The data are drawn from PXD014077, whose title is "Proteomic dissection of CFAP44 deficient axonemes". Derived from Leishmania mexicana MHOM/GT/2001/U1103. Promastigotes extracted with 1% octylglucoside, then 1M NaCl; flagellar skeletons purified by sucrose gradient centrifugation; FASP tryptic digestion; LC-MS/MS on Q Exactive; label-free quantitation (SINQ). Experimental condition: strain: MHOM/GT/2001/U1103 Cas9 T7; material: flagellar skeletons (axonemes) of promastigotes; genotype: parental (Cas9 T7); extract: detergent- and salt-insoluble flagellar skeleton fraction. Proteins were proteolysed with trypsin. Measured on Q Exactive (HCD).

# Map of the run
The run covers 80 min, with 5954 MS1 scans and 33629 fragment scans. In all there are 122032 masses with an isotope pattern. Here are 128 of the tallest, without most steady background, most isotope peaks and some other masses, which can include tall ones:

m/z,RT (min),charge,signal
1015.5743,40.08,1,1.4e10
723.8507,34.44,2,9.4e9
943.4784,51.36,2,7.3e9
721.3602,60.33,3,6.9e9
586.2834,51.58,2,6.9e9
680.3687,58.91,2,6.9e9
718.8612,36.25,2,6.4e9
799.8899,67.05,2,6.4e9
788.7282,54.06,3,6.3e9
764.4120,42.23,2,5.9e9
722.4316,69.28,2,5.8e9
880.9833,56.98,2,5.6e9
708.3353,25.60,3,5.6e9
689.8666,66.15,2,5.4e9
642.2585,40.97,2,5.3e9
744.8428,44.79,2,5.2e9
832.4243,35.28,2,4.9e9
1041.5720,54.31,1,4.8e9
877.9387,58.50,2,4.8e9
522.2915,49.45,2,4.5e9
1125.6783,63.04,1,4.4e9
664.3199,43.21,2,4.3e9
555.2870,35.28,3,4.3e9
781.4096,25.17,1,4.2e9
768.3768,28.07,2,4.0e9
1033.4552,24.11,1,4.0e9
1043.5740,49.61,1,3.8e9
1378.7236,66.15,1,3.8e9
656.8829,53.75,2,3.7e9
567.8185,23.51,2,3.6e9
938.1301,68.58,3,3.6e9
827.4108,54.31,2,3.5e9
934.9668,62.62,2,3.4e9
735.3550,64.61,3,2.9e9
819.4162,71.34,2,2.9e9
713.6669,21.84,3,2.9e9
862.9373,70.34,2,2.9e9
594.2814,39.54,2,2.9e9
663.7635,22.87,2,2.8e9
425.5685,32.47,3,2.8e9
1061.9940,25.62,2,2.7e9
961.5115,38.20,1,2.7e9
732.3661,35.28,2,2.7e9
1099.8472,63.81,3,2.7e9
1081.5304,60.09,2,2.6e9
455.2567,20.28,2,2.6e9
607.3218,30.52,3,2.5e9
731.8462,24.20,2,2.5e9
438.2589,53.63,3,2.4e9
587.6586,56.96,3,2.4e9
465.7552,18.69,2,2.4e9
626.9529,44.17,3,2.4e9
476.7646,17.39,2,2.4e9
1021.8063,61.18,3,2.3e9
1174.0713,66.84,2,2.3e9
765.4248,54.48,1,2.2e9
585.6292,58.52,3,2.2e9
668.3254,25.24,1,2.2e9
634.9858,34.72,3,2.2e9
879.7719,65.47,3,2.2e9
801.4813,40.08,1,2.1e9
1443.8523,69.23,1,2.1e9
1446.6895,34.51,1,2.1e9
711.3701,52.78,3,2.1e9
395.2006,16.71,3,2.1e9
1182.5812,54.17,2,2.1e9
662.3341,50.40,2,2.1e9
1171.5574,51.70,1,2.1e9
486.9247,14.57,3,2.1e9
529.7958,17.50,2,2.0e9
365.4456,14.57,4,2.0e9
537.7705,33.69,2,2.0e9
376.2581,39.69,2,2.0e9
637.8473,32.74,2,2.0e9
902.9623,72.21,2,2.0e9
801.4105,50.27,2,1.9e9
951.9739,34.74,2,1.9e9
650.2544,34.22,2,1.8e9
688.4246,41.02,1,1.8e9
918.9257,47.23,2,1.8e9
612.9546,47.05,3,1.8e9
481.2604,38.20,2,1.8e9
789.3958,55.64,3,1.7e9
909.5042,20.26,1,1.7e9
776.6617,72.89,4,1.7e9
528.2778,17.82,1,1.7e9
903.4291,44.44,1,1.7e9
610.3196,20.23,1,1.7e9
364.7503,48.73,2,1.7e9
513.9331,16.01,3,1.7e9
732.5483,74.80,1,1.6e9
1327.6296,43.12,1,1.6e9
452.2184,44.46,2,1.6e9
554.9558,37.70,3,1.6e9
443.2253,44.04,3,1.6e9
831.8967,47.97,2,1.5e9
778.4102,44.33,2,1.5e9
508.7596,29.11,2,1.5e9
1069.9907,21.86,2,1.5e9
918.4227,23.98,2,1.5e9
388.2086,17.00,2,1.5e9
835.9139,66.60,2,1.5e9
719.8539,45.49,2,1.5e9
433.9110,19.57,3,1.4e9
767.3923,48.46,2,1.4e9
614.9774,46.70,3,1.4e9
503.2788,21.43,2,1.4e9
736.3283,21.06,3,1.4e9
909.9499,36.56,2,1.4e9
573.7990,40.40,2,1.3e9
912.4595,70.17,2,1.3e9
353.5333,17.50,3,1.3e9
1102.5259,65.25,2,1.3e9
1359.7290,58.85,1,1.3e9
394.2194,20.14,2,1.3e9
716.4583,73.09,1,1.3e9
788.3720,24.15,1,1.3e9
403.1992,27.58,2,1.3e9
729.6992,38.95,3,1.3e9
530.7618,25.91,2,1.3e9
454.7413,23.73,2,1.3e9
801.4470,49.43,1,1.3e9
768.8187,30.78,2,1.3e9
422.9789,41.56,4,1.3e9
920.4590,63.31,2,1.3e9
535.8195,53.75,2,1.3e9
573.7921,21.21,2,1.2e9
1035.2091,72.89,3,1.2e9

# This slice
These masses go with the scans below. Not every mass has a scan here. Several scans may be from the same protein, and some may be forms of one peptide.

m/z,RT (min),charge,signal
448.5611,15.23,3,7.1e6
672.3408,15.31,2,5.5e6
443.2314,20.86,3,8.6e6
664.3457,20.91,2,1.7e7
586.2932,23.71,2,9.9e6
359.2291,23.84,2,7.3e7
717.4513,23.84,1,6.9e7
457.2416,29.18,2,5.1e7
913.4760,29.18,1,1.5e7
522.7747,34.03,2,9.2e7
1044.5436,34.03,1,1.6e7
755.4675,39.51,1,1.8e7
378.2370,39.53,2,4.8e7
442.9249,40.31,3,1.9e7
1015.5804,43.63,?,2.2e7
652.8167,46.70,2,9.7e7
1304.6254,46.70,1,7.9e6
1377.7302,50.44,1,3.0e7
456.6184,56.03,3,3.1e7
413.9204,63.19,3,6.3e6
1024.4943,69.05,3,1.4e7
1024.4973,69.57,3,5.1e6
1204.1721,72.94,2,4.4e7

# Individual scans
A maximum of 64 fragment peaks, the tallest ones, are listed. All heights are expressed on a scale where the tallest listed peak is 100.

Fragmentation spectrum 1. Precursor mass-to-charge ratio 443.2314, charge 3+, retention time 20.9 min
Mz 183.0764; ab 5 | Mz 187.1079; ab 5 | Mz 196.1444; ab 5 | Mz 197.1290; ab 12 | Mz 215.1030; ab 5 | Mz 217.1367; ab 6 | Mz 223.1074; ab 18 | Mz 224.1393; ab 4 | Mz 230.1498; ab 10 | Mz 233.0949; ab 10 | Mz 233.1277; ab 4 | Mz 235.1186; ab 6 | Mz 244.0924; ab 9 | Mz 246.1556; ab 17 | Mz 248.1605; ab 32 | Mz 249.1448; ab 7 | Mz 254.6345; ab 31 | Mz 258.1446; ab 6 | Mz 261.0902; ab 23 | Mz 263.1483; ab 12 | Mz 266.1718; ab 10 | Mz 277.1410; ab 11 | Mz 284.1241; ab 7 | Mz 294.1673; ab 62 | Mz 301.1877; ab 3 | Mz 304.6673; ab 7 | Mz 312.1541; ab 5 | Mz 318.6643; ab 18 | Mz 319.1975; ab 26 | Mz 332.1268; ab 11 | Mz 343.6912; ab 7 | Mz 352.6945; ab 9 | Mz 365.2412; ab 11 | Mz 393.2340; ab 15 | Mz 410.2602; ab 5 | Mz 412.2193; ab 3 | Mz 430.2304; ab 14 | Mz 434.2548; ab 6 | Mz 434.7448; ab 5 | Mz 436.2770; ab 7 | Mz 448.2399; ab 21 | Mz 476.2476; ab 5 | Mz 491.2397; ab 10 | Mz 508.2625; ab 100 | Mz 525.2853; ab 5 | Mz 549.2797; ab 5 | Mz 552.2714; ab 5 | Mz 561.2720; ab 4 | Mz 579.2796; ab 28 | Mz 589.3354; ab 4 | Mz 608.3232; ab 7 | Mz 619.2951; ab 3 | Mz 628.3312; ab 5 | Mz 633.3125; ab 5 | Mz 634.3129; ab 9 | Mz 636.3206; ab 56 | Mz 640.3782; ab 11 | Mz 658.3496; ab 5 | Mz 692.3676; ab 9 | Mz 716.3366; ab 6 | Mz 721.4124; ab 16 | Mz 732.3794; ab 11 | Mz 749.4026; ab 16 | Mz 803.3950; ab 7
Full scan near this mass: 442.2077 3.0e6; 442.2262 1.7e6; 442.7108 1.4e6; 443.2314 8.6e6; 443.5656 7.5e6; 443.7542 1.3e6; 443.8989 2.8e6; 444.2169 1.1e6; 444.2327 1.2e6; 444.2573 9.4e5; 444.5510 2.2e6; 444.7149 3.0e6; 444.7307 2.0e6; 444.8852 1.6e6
Peptide call: RHVDQLMEATK
P(correct): 99%
Protein: GTP-binding protein (LMXM_08_29_2200, E9ALK3)
Marked peaks:
187.1079	int(VD-CO)
215.1030	int(VD)
230.1498	y2-H2O
233.0949	int(ME-CO)
244.0924	int(DQ)
248.1605	y2
254.6345	b4++
261.0902	int(ME)
266.1718	a2
277.1410	b2-NH3
294.1673	b2
301.1877	y3-H2O
318.6643	b5++
319.1975	y3
332.1268	int(MEA)
365.2412	a3
393.2340	b3
430.2304	y4-H2O
448.2399	y4
491.2397	b4-NH3
508.2625	b4
561.2720	y5-H2O
579.2796	y5
608.3232	a5
619.2951	b5-NH3
636.3206	b5
692.3676	y6
721.4124	a6
732.3794	b6-NH3
749.4026	b6
803.3950	y7-NH3

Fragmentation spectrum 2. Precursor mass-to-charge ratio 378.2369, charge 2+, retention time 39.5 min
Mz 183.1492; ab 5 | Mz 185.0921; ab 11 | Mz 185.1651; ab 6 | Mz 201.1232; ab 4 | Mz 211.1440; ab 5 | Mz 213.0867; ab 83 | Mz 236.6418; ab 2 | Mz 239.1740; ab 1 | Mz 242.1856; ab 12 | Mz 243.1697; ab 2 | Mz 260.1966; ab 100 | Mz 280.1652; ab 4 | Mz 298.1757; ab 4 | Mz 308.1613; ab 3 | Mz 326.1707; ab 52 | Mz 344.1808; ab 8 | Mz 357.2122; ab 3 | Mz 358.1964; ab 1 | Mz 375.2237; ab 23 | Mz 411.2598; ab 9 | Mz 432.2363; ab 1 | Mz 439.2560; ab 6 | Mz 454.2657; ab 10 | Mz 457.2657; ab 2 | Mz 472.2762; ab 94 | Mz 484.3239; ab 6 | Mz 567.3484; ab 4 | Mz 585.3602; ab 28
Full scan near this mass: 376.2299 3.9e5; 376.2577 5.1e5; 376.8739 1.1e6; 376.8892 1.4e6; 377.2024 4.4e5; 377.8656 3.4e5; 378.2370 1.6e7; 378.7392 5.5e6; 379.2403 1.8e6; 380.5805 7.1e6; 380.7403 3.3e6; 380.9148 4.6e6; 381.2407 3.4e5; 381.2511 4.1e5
Peptide call: AVIPDLK
P(correct): 99%
Protein: GTP-binding protein (LMXM_08_29_2200, E9ALK3)
Marked peaks:
183.1492	int(IP-CO)
185.0921	int(PD-CO)
211.1440	int(IP)
213.0867	int(PD)
236.6418	y4++
242.1856	y2-H2O
243.1697	y2-NH3
260.1966	y2
326.1707	int(IPD)
357.2122	y3-H2O
358.1964	y3-NH3
375.2237	y3
439.2560	int(IPDL)
454.2657	y4-H2O
472.2762	y4
567.3484	y5-H2O
585.3602	y5

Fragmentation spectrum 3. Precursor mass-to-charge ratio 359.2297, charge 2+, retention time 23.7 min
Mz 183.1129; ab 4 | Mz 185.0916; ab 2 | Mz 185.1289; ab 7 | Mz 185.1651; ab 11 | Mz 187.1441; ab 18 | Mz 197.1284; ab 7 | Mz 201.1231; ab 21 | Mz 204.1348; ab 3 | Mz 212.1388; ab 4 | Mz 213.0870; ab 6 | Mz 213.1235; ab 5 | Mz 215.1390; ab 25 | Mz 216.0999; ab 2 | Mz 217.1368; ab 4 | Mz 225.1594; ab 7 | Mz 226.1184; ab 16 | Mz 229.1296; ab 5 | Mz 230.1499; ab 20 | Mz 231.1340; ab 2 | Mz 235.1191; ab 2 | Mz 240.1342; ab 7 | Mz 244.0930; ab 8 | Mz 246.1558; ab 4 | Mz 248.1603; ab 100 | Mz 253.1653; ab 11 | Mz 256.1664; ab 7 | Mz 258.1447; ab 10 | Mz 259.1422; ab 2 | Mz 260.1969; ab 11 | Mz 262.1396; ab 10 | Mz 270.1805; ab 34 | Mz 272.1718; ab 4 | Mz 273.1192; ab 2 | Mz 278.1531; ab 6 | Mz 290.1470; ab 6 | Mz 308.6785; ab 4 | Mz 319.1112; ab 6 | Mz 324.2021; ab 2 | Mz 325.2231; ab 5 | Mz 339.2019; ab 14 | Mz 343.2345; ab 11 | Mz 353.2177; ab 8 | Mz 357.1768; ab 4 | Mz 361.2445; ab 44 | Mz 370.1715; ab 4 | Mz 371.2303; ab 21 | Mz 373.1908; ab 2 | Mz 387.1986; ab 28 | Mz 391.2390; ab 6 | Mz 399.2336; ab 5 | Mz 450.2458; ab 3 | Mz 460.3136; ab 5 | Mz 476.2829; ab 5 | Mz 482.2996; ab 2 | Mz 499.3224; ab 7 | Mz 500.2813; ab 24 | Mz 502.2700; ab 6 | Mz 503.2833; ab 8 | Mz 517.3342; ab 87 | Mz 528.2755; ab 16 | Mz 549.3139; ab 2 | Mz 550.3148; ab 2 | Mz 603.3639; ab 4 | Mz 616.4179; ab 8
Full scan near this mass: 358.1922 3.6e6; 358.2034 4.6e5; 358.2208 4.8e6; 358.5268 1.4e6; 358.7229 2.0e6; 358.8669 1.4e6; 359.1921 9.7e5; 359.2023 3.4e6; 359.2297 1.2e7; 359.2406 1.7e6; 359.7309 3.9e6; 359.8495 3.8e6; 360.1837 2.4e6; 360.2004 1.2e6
Peptide call: TVGVLTK
P(correct): 95%
Protein: GTP-binding protein (LMXM_08_29_2200, E9ALK3)
Marked peaks:
183.1129	b2-H2O
187.1441	int(LT-CO)
197.1284	int(LT-H2O)
201.1231	b2
215.1390	int(LT)
230.1499	a3
231.1340	y2-NH3
240.1342	b3-H2O
248.1603	y2
256.1664	int(VGV)
258.1447	b3
270.1805	int(GVL)
339.2019	b4-H2O
343.2345	y3-H2O
361.2445	y3
371.2303	int(GVLT)
460.3136	y4
499.3224	y5-H2O
517.3342	y5

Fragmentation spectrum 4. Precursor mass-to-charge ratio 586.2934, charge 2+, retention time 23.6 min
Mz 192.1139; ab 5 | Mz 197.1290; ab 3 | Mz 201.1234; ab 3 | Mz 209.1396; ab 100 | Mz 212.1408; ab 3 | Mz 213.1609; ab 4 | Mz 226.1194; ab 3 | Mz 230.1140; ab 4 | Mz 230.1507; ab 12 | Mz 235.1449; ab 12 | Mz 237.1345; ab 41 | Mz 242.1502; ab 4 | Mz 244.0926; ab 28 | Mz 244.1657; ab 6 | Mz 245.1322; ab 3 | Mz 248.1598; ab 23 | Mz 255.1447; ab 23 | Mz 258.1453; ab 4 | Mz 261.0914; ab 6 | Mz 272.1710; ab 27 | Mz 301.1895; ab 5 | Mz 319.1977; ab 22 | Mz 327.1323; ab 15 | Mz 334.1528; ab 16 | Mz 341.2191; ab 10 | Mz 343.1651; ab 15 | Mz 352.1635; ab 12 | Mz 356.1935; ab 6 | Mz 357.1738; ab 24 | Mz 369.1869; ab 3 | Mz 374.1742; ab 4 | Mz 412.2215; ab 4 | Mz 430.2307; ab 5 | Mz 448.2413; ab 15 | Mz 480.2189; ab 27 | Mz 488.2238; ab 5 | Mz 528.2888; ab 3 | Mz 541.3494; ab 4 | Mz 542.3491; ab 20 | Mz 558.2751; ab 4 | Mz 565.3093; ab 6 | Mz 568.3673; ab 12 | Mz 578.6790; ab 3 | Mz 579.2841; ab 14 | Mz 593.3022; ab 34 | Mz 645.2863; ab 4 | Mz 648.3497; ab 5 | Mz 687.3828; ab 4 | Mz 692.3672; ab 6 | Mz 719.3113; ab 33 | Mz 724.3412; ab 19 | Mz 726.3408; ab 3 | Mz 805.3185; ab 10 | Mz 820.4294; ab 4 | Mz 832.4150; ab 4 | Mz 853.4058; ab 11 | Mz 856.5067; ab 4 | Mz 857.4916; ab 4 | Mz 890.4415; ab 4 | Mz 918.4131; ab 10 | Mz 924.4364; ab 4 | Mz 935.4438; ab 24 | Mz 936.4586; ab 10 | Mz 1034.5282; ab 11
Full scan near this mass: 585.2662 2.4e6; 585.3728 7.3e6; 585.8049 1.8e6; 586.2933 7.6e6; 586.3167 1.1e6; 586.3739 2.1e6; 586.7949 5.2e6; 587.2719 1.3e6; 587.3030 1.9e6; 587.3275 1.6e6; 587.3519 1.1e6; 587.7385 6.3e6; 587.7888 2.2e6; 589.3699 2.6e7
Against scan 1, this peptide measures about 156.10 Da lighter. The peaks in common include scan 1's y2, y3, y4, y5 and y6. Moved by the same mass: scan 1's b3 to 237.1345 (b2 here), b4 to 352.1635 (b3 here), b5 to 480.2189 (b4 here), b6 to 593.3022 (b5 here).
Peptide call: HVDQLMEATK
P(correct): 99%
Protein: GTP-binding protein (LMXM_08_29_2200, E9ALK3)
Marked peaks:
209.1396	a2
230.1507	y2-H2O
237.1345	b2
242.1502	int(QL)
244.0926	int(DQ)
245.1322	int(LM)
248.1598	y2
261.0914	int(ME)
301.1895	y3-H2O
319.1977	y3
334.1528	b3-H2O
352.1635	b3
374.1742	int(LME)
430.2307	y4-H2O
448.2413	y4
480.2189	b4
565.3093	a5
579.2841	y5
593.3022	b5
692.3672	y6
724.3412	b6
820.4294	y7
918.4131	y8-NH3
924.4364	b8
935.4438	y8
1034.5282	y9

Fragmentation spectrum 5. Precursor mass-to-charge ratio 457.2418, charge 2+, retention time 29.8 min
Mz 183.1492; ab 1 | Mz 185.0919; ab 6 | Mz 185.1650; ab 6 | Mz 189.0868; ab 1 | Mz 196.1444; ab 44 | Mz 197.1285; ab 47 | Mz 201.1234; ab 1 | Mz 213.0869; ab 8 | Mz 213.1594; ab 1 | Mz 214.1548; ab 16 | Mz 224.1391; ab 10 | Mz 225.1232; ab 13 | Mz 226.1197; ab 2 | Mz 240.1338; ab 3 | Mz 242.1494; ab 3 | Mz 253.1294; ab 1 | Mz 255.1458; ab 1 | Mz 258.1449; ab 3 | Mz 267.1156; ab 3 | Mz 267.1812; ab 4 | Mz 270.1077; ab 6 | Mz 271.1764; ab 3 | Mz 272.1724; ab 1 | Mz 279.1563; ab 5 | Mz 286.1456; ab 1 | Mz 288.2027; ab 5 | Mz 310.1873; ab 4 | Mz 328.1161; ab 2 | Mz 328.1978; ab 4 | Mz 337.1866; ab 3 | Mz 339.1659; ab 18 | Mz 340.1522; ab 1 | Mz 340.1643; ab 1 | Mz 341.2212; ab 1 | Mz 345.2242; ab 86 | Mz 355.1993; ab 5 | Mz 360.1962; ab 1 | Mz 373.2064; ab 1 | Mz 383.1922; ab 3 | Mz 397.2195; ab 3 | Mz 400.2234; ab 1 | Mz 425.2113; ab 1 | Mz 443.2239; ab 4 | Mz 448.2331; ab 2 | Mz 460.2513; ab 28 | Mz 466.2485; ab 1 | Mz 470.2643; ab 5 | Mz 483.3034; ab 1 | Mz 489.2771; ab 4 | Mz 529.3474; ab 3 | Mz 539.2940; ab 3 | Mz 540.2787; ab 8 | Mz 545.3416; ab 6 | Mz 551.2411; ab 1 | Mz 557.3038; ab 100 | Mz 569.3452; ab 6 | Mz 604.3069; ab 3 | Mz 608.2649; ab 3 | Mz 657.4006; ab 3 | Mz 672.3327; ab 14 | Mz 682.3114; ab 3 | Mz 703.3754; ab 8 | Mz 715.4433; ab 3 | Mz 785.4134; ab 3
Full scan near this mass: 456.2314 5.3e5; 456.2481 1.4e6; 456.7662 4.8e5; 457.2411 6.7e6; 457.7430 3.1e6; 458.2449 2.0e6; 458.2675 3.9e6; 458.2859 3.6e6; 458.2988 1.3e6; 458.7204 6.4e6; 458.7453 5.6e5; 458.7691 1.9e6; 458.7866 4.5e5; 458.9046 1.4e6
Peptide call: QLDPDGLR
P(correct): 99%
Protein: GTP-binding protein (LMXM_08_29_2200, E9ALK3)
Marked peaks:
185.0919	int(DP-CO)
213.0869	int(DP)
214.1548	a2
224.1391	b2-H2O
225.1232	b2-NH3
242.1494	b2
270.1077	int(PDG)
271.1764	y2-NH3
279.1563	y5++
288.2027	y2
328.1161	int(DPD)
328.1978	y3-NH3
339.1659	b3-H2O
340.1522	b3-NH3
345.2242	y3
383.1922	int(PDGL)
443.2239	y4-NH3
448.2331	precursor-H2O++
460.2513	y4
539.2940	y5-H2O
540.2787	y5-NH3
551.2411	b5-H2O
557.3038	y5
608.2649	b6-H2O
672.3327	y6
785.4134	y7

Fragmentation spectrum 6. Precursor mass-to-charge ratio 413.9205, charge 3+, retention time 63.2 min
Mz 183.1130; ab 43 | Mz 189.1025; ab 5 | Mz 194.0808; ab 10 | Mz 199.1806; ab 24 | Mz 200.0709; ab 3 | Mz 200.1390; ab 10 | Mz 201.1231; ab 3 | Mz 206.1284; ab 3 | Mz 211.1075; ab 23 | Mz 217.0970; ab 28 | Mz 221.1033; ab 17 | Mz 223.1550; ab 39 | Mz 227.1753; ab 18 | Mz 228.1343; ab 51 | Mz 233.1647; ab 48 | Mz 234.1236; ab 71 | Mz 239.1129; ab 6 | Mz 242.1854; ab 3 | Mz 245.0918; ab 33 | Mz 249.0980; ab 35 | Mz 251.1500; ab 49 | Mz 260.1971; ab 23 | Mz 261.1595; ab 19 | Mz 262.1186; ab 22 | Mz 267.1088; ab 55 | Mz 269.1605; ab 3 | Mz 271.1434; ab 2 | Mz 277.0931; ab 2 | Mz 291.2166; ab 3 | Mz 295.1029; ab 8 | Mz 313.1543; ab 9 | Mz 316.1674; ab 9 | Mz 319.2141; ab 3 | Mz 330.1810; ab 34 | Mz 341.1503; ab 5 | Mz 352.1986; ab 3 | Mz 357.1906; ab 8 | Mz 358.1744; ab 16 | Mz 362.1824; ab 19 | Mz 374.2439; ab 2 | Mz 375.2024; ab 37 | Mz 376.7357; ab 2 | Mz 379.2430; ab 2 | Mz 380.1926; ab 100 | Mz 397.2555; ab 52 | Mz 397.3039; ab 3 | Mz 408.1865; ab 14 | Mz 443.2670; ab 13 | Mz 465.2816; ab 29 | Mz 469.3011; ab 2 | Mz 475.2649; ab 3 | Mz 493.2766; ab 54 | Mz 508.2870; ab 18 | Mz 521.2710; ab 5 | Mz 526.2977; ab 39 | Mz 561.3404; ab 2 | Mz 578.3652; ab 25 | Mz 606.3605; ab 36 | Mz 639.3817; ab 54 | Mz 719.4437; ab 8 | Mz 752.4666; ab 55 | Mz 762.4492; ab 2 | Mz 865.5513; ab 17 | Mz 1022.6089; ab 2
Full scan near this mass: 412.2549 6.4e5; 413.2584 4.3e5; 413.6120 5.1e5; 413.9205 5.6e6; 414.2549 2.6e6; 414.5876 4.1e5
Peptide call: LNFLLLEHIK
P(correct): 99%
Protein: GTP-binding protein (LMXM_08_29_2200, E9ALK3)
Marked peaks:
200.1390	a2
211.1075	b2-NH3
228.1343	b2
242.1854	y2-H2O
260.1971	y2
357.1906	b3-H2O
358.1744	b3-NH3
362.1824	int(LEH-H2O)
374.2439	int(FLL)
375.2024	b3
376.7357	y6++
379.2430	y3-H2O
380.1926	int(LEH)
397.2555	y3
469.3011	int(LLLE)
493.2766	int(LLEH)
508.2870	y4-H2O
526.2977	y4
639.3817	y5
752.4666	y6
865.5513	y7

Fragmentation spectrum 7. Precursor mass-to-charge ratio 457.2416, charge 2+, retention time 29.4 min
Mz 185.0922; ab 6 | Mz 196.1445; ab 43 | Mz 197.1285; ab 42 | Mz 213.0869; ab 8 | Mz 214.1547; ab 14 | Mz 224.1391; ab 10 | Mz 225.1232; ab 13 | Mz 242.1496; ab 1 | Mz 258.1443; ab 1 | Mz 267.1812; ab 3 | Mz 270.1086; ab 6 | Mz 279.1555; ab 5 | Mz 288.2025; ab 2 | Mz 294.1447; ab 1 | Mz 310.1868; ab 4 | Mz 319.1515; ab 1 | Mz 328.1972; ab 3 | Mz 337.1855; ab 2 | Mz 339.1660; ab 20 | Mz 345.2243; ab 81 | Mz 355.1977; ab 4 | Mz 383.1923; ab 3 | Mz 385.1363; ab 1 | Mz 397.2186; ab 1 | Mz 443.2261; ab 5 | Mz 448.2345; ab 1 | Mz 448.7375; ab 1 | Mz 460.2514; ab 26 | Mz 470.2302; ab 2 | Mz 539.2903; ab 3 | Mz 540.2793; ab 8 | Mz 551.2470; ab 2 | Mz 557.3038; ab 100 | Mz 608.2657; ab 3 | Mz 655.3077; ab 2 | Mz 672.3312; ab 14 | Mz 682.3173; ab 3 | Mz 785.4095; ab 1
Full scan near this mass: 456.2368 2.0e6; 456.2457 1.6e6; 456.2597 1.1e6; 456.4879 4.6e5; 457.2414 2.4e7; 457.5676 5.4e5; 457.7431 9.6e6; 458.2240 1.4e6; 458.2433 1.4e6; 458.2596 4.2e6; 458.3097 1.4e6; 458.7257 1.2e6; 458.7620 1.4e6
The same precursor as scan 5 and at about the same time. Shared peaks include that scan's b2, y2, y3, y4, y5, y5++, y6 and y7.
Peptide call: QLDPDGLR
P(correct): 99%
Protein: GTP-binding protein (LMXM_08_29_2200, E9ALK3)
Marked peaks:
185.0922	int(DP-CO)
213.0869	int(DP)
214.1547	a2
224.1391	b2-H2O
225.1232	b2-NH3
242.1496	b2
270.1086	int(PDG)
279.1555	y5++
288.2025	y2
328.1972	y3-NH3
339.1660	b3-H2O
345.2243	y3
383.1923	int(PDGL)
385.1363	int(DPDG)
443.2261	y4-NH3
448.2345	precursor-H2O++
448.7375	precursor-H2O++ isotope
460.2514	y4
539.2903	y5-H2O
540.2793	y5-NH3
551.2470	b5-H2O
557.3038	y5
608.2657	b6-H2O
655.3077	y6-NH3
672.3312	y6
785.4095	y7

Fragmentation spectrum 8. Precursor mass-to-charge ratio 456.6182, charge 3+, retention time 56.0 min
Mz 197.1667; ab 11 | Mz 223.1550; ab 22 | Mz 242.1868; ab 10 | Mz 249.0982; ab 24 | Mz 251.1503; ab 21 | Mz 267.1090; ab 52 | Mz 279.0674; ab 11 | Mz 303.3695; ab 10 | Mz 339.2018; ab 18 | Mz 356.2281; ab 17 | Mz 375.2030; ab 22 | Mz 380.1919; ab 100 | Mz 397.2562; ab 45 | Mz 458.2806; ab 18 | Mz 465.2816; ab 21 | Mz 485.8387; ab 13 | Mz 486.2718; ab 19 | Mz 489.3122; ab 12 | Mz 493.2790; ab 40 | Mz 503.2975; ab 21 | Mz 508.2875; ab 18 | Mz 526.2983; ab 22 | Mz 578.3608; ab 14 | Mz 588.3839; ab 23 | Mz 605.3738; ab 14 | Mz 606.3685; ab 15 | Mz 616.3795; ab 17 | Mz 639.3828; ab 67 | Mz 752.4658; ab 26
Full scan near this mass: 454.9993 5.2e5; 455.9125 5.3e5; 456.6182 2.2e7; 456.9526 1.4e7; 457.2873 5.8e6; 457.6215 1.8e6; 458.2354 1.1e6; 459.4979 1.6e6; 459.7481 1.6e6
Relative to scan 6, the neutral mass is about 128.09 Da heavier. Shared peaks include that scan's y3, y4, y5 and y6. Shifted by that mass: scan 6's b2 to 356.2281 (b3 here), b3 to 503.2975 (b4 here).
Peptide call: KLNFLLLEHIK
P(correct): 99%
Protein: GTP-binding protein (LMXM_08_29_2200, E9ALK3)
Marked peaks:
242.1868	b2
339.2018	b3-NH3
356.2281	b3
375.2030	int(LNF)
380.1919	int(LEH)
397.2562	y3
486.2718	b4-NH3
493.2790	int(LLEH)
503.2975	b4
508.2875	y4-H2O
526.2983	y4
588.3839	a5
616.3795	b5
639.3828	y5
752.4658	y6

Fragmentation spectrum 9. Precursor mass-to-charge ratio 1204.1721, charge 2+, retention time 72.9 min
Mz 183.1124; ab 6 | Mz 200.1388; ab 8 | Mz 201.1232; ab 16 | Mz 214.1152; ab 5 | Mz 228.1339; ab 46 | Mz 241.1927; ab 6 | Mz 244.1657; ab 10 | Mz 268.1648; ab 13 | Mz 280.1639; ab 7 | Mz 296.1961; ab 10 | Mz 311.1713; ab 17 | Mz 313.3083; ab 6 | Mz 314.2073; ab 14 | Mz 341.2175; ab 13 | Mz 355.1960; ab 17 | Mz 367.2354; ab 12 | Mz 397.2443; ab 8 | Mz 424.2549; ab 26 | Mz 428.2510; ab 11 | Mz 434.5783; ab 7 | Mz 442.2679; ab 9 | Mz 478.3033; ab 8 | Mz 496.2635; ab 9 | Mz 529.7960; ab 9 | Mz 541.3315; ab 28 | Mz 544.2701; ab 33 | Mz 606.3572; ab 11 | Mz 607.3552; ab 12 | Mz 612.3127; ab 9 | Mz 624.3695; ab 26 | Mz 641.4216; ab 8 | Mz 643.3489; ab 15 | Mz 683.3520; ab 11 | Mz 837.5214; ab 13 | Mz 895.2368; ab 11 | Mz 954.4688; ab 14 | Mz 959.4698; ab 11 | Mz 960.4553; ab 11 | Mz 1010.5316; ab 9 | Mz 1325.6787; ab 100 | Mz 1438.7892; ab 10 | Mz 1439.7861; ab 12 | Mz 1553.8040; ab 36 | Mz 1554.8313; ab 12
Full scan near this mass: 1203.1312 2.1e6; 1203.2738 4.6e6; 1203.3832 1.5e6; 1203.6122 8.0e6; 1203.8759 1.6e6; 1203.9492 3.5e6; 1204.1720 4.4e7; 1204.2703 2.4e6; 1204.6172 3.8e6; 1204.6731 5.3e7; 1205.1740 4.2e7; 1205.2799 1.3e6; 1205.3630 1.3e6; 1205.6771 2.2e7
Peptide call: TVLNLTLVDLPGLVMNAVGDQPK
P(correct): 99%
Protein: GTP-binding protein (LMXM_08_29_2200, E9ALK3)
Marked peaks:
183.1124	b2-H2O
200.1388	int(LN-CO)
201.1232	b2
228.1339	int(LN)
244.1657	y2
268.1648	int(LPG)
296.1961	b3-H2O
314.2073	b3
341.2175	int(LNL)
355.1960	y3-NH3
367.2354	int(PGLV)
428.2510	b4
442.2679	int(LNLT)
541.3315	b5
544.2701	y5
624.3695	b6-H2O
643.3489	y6
837.5214	b8-NH3
959.4698	y9
1325.6787	y13
1438.7892	y14
1439.7861	y14 isotope
1553.8040	y15

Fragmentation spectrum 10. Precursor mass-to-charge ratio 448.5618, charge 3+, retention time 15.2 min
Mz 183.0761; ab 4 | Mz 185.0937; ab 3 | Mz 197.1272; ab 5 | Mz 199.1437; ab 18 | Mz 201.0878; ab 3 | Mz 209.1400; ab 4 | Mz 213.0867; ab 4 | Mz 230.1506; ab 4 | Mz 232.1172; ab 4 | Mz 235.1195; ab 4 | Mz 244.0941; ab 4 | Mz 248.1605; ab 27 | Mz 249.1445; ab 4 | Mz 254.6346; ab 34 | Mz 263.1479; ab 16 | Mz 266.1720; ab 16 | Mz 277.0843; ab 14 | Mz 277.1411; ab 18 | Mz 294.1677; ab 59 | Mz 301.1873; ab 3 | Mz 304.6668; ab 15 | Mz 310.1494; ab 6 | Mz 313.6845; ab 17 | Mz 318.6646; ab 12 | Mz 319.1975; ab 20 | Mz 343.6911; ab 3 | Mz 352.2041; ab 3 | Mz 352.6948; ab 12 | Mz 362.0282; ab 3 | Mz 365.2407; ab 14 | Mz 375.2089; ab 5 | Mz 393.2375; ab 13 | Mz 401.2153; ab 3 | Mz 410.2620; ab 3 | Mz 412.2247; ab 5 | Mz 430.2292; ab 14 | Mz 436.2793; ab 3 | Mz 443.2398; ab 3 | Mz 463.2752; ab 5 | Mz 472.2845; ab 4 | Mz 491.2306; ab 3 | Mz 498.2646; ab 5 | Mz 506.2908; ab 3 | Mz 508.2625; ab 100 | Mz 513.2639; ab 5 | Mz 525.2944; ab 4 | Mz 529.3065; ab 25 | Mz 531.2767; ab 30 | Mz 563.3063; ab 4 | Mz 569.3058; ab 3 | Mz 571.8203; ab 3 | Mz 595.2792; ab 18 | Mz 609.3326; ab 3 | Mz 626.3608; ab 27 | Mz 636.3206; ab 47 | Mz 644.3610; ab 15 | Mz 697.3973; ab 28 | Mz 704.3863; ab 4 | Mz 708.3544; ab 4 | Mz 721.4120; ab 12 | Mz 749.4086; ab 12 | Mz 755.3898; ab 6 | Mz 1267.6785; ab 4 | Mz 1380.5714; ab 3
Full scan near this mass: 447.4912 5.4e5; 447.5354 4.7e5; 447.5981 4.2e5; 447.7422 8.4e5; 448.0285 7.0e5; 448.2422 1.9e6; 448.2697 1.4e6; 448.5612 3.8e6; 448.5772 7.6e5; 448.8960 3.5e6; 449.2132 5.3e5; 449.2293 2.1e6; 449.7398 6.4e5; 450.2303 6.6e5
Compared with scan 1, this peptide measures about 15.99 Da heavier. The peaks in common include that scan's b3, b4, b4++, b5, b5++, b6, y2 and y3. Shifted by that mass: that scan's y5 to 595.2792, y6 to 708.3544.
Peptide call: RHVDQLM[Oxidation]EATK
P(correct): 99%
Protein: GTP-binding protein (LMXM_08_29_2200, E9ALK3)
Marked peaks:
183.0761	int(EA-H2O)
201.0878	int(EA)
230.1506	y2-H2O
244.0941	int(DQ)
248.1605	y2
254.6346	b4++
266.1720	a2
277.0843	int(M[Oxidation]E)
277.1411	b2-NH3
294.1677	b2
301.1873	y3-H2O
310.1494	b5-NH3++
318.6646	b5++
319.1975	y3
365.2407	a3
375.2089	b6++
393.2375	b3
430.2292	y4-H2O
491.2306	b4-NH3
508.2625	b4
531.2767	y5-CH4SO
595.2792	y5
636.3206	b5
644.3610	y6-CH4SO
708.3544	y6
721.4120	a6
749.4086	b6

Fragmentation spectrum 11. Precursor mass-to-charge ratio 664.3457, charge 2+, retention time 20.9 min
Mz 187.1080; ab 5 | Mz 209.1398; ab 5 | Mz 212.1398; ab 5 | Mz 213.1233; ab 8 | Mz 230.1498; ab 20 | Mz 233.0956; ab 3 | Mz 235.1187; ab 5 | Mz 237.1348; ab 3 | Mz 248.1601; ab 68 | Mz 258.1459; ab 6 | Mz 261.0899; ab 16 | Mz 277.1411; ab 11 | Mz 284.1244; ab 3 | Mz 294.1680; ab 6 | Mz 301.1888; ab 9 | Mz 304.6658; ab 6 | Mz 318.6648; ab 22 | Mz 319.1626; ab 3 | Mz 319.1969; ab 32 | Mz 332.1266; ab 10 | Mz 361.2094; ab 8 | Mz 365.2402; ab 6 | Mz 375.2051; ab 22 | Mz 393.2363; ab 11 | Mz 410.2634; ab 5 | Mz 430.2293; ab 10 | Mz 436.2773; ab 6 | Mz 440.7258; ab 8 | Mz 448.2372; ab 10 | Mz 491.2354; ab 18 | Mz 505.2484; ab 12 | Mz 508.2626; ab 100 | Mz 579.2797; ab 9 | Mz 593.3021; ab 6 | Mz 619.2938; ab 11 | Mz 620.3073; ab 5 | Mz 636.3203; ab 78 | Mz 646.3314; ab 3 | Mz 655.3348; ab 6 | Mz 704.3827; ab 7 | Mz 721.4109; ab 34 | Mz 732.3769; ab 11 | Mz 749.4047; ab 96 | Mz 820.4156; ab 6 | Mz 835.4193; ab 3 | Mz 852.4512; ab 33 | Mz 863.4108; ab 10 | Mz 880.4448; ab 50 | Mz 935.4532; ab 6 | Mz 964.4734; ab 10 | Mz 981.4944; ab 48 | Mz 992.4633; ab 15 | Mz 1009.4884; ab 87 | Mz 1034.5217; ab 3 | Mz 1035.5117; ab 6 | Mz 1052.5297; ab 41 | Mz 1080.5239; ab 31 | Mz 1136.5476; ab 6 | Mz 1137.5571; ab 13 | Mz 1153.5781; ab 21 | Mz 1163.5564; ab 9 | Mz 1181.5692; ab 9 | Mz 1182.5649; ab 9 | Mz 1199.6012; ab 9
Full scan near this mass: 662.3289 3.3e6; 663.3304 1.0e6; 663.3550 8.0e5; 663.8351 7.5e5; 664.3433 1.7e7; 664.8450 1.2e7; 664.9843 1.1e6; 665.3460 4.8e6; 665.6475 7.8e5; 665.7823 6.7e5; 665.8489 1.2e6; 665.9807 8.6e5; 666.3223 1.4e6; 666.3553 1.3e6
Same neutral mass as scan 1, in a different charge state and at about the same time. Shared peaks include scan 1's b4, b5, b5++, b6, y2, y3, y4 and y5.
Peptide call: RHVDQLMEATK
P(correct): 99%
Protein: GTP-binding protein (LMXM_08_29_2200, E9ALK3)
Marked peaks:
209.1398	int(HV-CO)
230.1498	y2-H2O
233.0956	int(ME-CO)
237.1348	int(HV)
248.1601	y2
261.0899	int(ME)
277.1411	b2-NH3
294.1680	b2
301.1888	y3-H2O
318.6648	b5++
319.1969	y3
332.1266	int(MEA)
365.2402	a3
375.2051	b6++
393.2363	b3
430.2293	y4-H2O
440.7258	b7++
448.2372	y4
491.2354	b4-NH3
505.2484	b8++
508.2626	b4
579.2797	y5
619.2938	b5-NH3
636.3203	b5
655.3348	precursor-H2O++
721.4109	a6
732.3769	b6-NH3
749.4047	b6
820.4156	y7
852.4512	a7
863.4108	b7-NH3
880.4448	b7
935.4532	y8
981.4944	a8
992.4633	b8-NH3
1009.4884	b8
1034.5217	y9
1052.5297	a9
1080.5239	b9
1153.5781	a10
1163.5564	b10-H2O
1181.5692	b10
1182.5649	b10 isotope

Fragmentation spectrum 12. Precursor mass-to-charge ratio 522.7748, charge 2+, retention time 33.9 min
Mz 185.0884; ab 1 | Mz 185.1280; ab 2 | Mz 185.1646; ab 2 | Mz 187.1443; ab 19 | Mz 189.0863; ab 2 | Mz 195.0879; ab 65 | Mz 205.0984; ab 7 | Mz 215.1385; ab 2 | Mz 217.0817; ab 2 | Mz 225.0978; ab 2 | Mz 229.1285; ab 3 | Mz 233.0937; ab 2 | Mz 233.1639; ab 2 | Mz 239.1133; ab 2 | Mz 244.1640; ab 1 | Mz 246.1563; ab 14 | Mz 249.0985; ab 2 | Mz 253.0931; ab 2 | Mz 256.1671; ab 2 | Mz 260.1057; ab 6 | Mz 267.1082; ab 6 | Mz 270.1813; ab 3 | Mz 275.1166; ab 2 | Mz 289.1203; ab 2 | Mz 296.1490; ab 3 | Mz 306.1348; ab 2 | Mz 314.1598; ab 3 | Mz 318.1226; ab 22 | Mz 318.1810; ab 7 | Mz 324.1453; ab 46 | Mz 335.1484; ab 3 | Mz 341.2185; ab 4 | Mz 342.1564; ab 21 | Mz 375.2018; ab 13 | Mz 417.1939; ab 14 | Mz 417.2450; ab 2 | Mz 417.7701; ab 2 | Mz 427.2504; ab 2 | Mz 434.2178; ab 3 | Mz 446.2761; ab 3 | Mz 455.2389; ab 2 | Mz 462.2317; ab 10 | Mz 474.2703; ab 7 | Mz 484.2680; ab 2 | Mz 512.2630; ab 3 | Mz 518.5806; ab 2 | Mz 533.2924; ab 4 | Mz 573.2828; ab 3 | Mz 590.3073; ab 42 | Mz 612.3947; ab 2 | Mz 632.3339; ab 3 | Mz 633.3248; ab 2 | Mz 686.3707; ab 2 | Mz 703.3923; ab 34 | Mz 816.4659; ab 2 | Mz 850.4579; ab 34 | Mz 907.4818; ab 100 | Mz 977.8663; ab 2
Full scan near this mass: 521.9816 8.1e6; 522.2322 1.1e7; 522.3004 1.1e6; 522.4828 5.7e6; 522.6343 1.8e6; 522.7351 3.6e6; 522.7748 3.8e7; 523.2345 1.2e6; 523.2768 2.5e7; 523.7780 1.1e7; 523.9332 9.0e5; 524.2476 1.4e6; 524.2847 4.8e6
Peptide call: HGFIGVVC[Carbamidomethyl]R
P(correct): 99%
Protein: GTP-binding protein (LMXM_08_29_2200, E9ALK3)
Marked peaks:
195.0879	b2
205.0984	int(GF)
256.1671	int(GVV)
260.1057	int(VC[Carbamidomethyl])
270.1813	int(IGV)
314.1598	a3
318.1226	y2-NH3
318.1810	int(GFI)
324.1453	b3-H2O
335.1484	y2
342.1564	b3
375.2018	int(GFIG)
417.1939	y3-NH3
434.2178	y3
455.2389	b4
484.2680	a5
512.2630	b5
573.2828	y5-NH3
590.3073	y5
686.3707	y6-NH3
703.3923	y6
850.4579	y7
907.4818	y8

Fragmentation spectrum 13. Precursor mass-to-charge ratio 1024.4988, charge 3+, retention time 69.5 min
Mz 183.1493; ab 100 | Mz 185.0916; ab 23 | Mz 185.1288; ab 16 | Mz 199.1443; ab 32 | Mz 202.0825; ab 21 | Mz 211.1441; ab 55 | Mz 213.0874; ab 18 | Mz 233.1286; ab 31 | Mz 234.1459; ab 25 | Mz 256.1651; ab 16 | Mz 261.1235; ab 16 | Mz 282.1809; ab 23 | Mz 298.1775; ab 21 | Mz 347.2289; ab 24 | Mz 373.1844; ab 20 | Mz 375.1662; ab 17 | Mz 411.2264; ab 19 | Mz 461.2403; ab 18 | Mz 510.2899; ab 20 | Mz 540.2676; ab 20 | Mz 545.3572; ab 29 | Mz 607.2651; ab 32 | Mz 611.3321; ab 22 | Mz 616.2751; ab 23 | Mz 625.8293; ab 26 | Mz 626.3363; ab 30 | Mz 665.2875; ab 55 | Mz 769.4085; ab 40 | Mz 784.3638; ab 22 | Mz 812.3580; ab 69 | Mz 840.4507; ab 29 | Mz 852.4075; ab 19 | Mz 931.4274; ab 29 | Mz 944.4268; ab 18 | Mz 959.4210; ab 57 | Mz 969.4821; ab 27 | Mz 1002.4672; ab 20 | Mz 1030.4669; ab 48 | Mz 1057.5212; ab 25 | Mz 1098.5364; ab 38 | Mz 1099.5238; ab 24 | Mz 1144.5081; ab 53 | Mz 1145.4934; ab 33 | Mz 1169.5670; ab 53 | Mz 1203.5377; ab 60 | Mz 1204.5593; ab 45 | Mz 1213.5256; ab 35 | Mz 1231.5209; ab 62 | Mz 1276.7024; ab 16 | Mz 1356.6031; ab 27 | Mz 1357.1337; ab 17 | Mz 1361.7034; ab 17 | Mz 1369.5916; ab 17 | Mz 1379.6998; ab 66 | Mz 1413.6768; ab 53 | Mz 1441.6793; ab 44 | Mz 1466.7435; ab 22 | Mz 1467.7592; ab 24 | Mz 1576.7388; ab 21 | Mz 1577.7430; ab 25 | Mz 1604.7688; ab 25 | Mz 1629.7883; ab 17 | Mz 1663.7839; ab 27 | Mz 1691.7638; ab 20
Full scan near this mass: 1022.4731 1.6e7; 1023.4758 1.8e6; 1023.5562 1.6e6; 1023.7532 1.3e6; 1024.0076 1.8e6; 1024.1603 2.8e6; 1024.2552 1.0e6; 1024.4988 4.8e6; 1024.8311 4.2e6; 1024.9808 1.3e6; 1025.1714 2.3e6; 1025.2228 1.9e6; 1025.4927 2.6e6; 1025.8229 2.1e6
Peptide call: RSEYEFFANSPIYSPIAEEAGTTYLSK via the M+1 peak
P(correct): 99%
Protein: GTP-binding protein (LMXM_08_29_2200, E9ALK3)
Marked peaks:
183.1493	int(PI-CO)
185.0916	int(SP)
185.1288	int(IA)
202.0825	int(NS)
211.1441	int(PI)
234.1459	y2
282.1809	int(PIA)
298.1775	int(SPI)
347.2289	y3
373.1844	b3
411.2264	int(PIAE)
461.2403	int(SPIY)
510.2899	y4
540.2676	int(PIAEE)
607.2651	b10-H2O++
611.3321	y5
616.2751	b10++
665.2875	b5
769.4085	y7
784.3638	a6
812.3580	b6
840.4507	y8
931.4274	a7
959.4210	b7
969.4821	y9
1002.4672	a8
1030.4669	b8
1098.5364	y10
1144.5081	b9
1169.5670	y11
1203.5377	a10
1213.5256	b10-H2O
1231.5209	b10
1361.7034	y13-H2O
1379.6998	y13
1413.6768	a12
1441.6793	b12
1466.7435	y14
1467.7592	y14 isotope
1576.7388	a13
1577.7430	a13 isotope
1604.7688	b13
1629.7883	y15
1663.7839	a14
1691.7638	b14

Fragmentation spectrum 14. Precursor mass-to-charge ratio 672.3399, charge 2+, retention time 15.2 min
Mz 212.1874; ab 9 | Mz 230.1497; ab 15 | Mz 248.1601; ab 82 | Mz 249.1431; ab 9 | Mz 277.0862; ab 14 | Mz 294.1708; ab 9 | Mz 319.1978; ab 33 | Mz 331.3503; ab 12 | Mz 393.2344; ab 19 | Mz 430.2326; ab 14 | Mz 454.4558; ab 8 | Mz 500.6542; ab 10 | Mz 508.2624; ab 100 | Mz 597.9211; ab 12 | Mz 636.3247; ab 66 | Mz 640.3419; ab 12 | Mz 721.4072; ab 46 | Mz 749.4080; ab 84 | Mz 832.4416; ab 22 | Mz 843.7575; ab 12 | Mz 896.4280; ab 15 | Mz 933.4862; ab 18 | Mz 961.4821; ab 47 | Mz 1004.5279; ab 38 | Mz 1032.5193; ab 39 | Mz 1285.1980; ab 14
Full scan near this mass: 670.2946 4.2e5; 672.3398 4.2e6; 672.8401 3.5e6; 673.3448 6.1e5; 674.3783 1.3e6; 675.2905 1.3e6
The same neutral mass as scan 10, at another charge and at about the same time. Recurring here: that scan's b2, b3, b4, b5, b6, y2 and y3.
Peptide call: RHVDQLM[Oxidation]EATK
P(correct): 99%
Protein: GTP-binding protein (LMXM_08_29_2200, E9ALK3)
Marked peaks:
230.1497	y2-H2O
248.1601	y2
277.0862	int(M[Oxidation]E)
294.1708	b2
319.1978	y3
393.2344	b3
430.2326	y4-H2O
508.2624	b4
636.3247	b5
640.3419	precursor-CH4SO++
721.4072	a6
749.4080	b6
832.4416	b7-CH4SO
896.4280	b7
961.4821	b8-CH4SO
1032.5193	y9-H2O

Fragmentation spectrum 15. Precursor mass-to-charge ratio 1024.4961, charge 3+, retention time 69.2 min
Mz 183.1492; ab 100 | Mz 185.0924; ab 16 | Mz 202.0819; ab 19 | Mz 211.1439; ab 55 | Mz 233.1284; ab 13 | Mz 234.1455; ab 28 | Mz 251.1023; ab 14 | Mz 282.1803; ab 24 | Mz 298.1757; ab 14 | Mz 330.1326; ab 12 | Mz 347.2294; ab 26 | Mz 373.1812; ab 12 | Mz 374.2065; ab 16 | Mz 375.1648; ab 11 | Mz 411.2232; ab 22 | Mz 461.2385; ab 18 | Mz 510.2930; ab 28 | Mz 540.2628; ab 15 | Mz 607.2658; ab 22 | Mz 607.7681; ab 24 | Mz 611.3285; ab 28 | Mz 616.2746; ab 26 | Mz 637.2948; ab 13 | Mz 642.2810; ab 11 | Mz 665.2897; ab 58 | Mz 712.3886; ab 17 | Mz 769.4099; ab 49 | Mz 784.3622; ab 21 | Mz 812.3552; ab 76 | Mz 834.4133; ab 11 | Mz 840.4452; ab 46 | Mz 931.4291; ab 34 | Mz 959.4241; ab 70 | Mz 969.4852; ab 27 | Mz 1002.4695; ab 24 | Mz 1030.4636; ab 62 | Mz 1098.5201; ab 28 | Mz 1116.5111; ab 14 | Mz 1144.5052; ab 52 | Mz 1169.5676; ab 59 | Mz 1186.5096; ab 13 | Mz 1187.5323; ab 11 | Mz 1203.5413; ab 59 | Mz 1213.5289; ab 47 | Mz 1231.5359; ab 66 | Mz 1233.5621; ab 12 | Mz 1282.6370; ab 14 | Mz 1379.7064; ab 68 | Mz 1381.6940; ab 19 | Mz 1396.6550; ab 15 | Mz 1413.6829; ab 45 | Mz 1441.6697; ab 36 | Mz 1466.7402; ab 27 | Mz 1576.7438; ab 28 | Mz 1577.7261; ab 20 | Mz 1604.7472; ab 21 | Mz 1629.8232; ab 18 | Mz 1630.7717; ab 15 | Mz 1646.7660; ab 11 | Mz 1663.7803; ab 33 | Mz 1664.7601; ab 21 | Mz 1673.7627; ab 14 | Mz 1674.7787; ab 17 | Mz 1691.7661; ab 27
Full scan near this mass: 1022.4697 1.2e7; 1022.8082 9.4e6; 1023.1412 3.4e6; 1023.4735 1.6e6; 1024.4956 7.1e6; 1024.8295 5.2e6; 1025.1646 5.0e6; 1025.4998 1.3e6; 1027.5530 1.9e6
Peptide call: RSEYEFFANSPIYSPIAEEAGTTYLSK via the M+1 peak
P(correct): 99%
Protein: GTP-binding protein (LMXM_08_29_2200, E9ALK3)
Marked peaks:
183.1492	int(PI-CO)
185.0924	int(SP)
202.0819	int(NS)
211.1439	int(PI)
234.1455	y2
251.1023	int(YS)
282.1803	int(PIA)
298.1757	int(SPI)
347.2294	y3
373.1812	b3
374.2065	int(PIY)
411.2232	int(PIAE)
461.2385	int(SPIY)
510.2930	y4
540.2628	int(PIAEE)
607.2658	b10-H2O++
607.7681	b10-H2O++ isotope
616.2746	b10++
637.2948	a5
665.2897	b5
712.3886	y6
769.4099	y7
784.3622	a6
812.3552	b6
840.4452	y8
931.4291	a7
959.4241	b7
969.4852	y9
1002.4695	a8
1030.4636	b8
1098.5201	y10
1116.5111	a9
1144.5052	b9
1169.5676	y11
1203.5413	a10
1213.5289	b10-H2O
1231.5359	b10
1282.6370	y12
1379.7064	y13
1413.6829	a12
1441.6697	b12
1466.7402	y14
1576.7438	a13
1604.7472	b13
1663.7803	a14
1673.7627	b14-H2O
1674.7787	b14-H2O isotope
1691.7661	b14

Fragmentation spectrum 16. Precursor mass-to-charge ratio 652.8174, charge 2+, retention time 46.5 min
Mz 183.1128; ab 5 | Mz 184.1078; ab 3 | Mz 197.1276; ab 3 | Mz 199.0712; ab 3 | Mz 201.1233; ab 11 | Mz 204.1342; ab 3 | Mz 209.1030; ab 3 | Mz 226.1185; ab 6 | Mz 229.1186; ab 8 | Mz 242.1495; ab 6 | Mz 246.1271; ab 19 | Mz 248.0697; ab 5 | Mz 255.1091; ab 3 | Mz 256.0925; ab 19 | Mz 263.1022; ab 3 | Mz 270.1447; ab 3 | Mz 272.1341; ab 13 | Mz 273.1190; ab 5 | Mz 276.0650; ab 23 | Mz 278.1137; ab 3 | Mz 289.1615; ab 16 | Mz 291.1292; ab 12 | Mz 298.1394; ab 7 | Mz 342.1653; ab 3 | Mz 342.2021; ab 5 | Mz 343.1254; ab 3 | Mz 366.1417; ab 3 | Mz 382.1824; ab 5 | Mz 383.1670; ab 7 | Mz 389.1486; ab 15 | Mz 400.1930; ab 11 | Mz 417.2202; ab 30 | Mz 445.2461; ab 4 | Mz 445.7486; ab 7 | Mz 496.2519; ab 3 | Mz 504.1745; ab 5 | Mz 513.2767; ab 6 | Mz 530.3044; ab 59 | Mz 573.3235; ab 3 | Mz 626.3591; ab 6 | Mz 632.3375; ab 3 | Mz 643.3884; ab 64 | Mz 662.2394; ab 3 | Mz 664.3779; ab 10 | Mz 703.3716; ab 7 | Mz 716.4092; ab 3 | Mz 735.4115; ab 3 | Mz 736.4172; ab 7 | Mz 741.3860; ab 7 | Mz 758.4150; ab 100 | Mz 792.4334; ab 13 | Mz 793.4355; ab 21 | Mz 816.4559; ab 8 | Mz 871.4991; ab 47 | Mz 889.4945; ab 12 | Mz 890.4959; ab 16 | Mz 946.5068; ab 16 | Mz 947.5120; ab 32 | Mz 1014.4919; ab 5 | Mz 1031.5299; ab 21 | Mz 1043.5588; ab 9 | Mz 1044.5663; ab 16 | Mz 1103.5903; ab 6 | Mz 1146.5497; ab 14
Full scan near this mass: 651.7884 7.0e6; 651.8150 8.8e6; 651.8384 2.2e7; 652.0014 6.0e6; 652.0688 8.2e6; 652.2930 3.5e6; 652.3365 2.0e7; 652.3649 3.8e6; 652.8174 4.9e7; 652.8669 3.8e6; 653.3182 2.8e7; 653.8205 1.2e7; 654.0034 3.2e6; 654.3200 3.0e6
Peptide call: GTDC[Carbamidomethyl]LDILQNR
P(correct): 99%
Protein: GTP-binding protein (LMXM_08_29_2200, E9ALK3)
Marked peaks:
201.1233	int(LD-CO)
229.1186	int(LD)
242.1495	int(LQ)
248.0697	int(DC[Carbamidomethyl]-CO)
256.0925	b3-H2O
272.1341	y2-NH3
276.0650	int(DC[Carbamidomethyl])
289.1615	y2
342.2021	int(LDI)
389.1486	int(DC[Carbamidomethyl]L)
400.1930	y3-NH3
417.2202	y3
504.1745	int(DC[Carbamidomethyl]LD)
513.2767	y4-NH3
530.3044	y4
626.3591	y5-NH3
643.3884	y5
662.2394	b6
741.3860	y6-NH3
758.4150	y6
871.4991	y7
1031.5299	y8
1146.5497	y9
Apparently also in the isolation window: AGMPGPGAYNLVR [z=2] - y5 664.3779, y6 735.4115, y7 792.4334, y8 889.4945, y9 946.5068, y10 1043.5588

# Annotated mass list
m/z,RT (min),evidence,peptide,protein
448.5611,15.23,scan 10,RHVDQLM[Oxidation]EATK,GTP-binding protein (E9ALK3)
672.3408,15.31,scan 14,RHVDQLM[Oxidation]EATK,GTP-binding protein (E9ALK3)
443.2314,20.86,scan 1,RHVDQLMEATK,GTP-binding protein (E9ALK3)
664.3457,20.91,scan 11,RHVDQLMEATK,GTP-binding protein (E9ALK3)
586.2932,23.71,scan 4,HVDQLMEATK,GTP-binding protein (E9ALK3)
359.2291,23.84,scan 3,TVGVLTK,GTP-binding protein (E9ALK3)
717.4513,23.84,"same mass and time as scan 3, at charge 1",TVGVLTK,GTP-binding protein (E9ALK3)
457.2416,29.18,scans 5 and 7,QLDPDGLR,GTP-binding protein (E9ALK3)
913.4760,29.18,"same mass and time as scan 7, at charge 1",QLDPDGLR,GTP-binding protein (E9ALK3)
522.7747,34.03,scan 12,HGFIGVVC[Carbamidomethyl]R,GTP-binding protein (E9ALK3)
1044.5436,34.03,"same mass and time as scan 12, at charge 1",HGFIGVVC[Carbamidomethyl]R,GTP-binding protein (E9ALK3)
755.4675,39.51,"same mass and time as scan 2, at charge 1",AVIPDLK,GTP-binding protein (E9ALK3)
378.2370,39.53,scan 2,AVIPDLK,GTP-binding protein (E9ALK3)
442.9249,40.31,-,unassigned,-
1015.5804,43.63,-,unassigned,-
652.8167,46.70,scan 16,GTDC[Carbamidomethyl]LDILQNR,GTP-binding protein (E9ALK3)
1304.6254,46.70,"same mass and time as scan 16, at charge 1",GTDC[Carbamidomethyl]LDILQNR,GTP-binding protein (E9ALK3)
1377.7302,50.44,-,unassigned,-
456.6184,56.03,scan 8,KLNFLLLEHIK,GTP-binding protein (E9ALK3)
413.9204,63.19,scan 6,LNFLLLEHIK,GTP-binding protein (E9ALK3)
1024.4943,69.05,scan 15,RSEYEFFANSPIYSPIAEEAGTTYLSK via the M+1 peak,GTP-binding protein (E9ALK3)
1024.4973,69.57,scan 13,RSEYEFFANSPIYSPIAEEAGTTYLSK via the M+1 peak,GTP-binding protein (E9ALK3)
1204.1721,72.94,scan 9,TVLNLTLVDLPGLVMNAVGDQPK,GTP-binding protein (E9ALK3)

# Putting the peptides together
- Scans 1, 2, 3, 4, 5, 6, 7, 8, 9, 10, 11, 12, 13, 14, 15 and 16: 11 peptides of GTP-binding protein (LMXM_08_29_2200, E9ALK3). These scans cover residues 126-148, 190-204, 211-221, 227-235 and 251-306 of its 691 residues.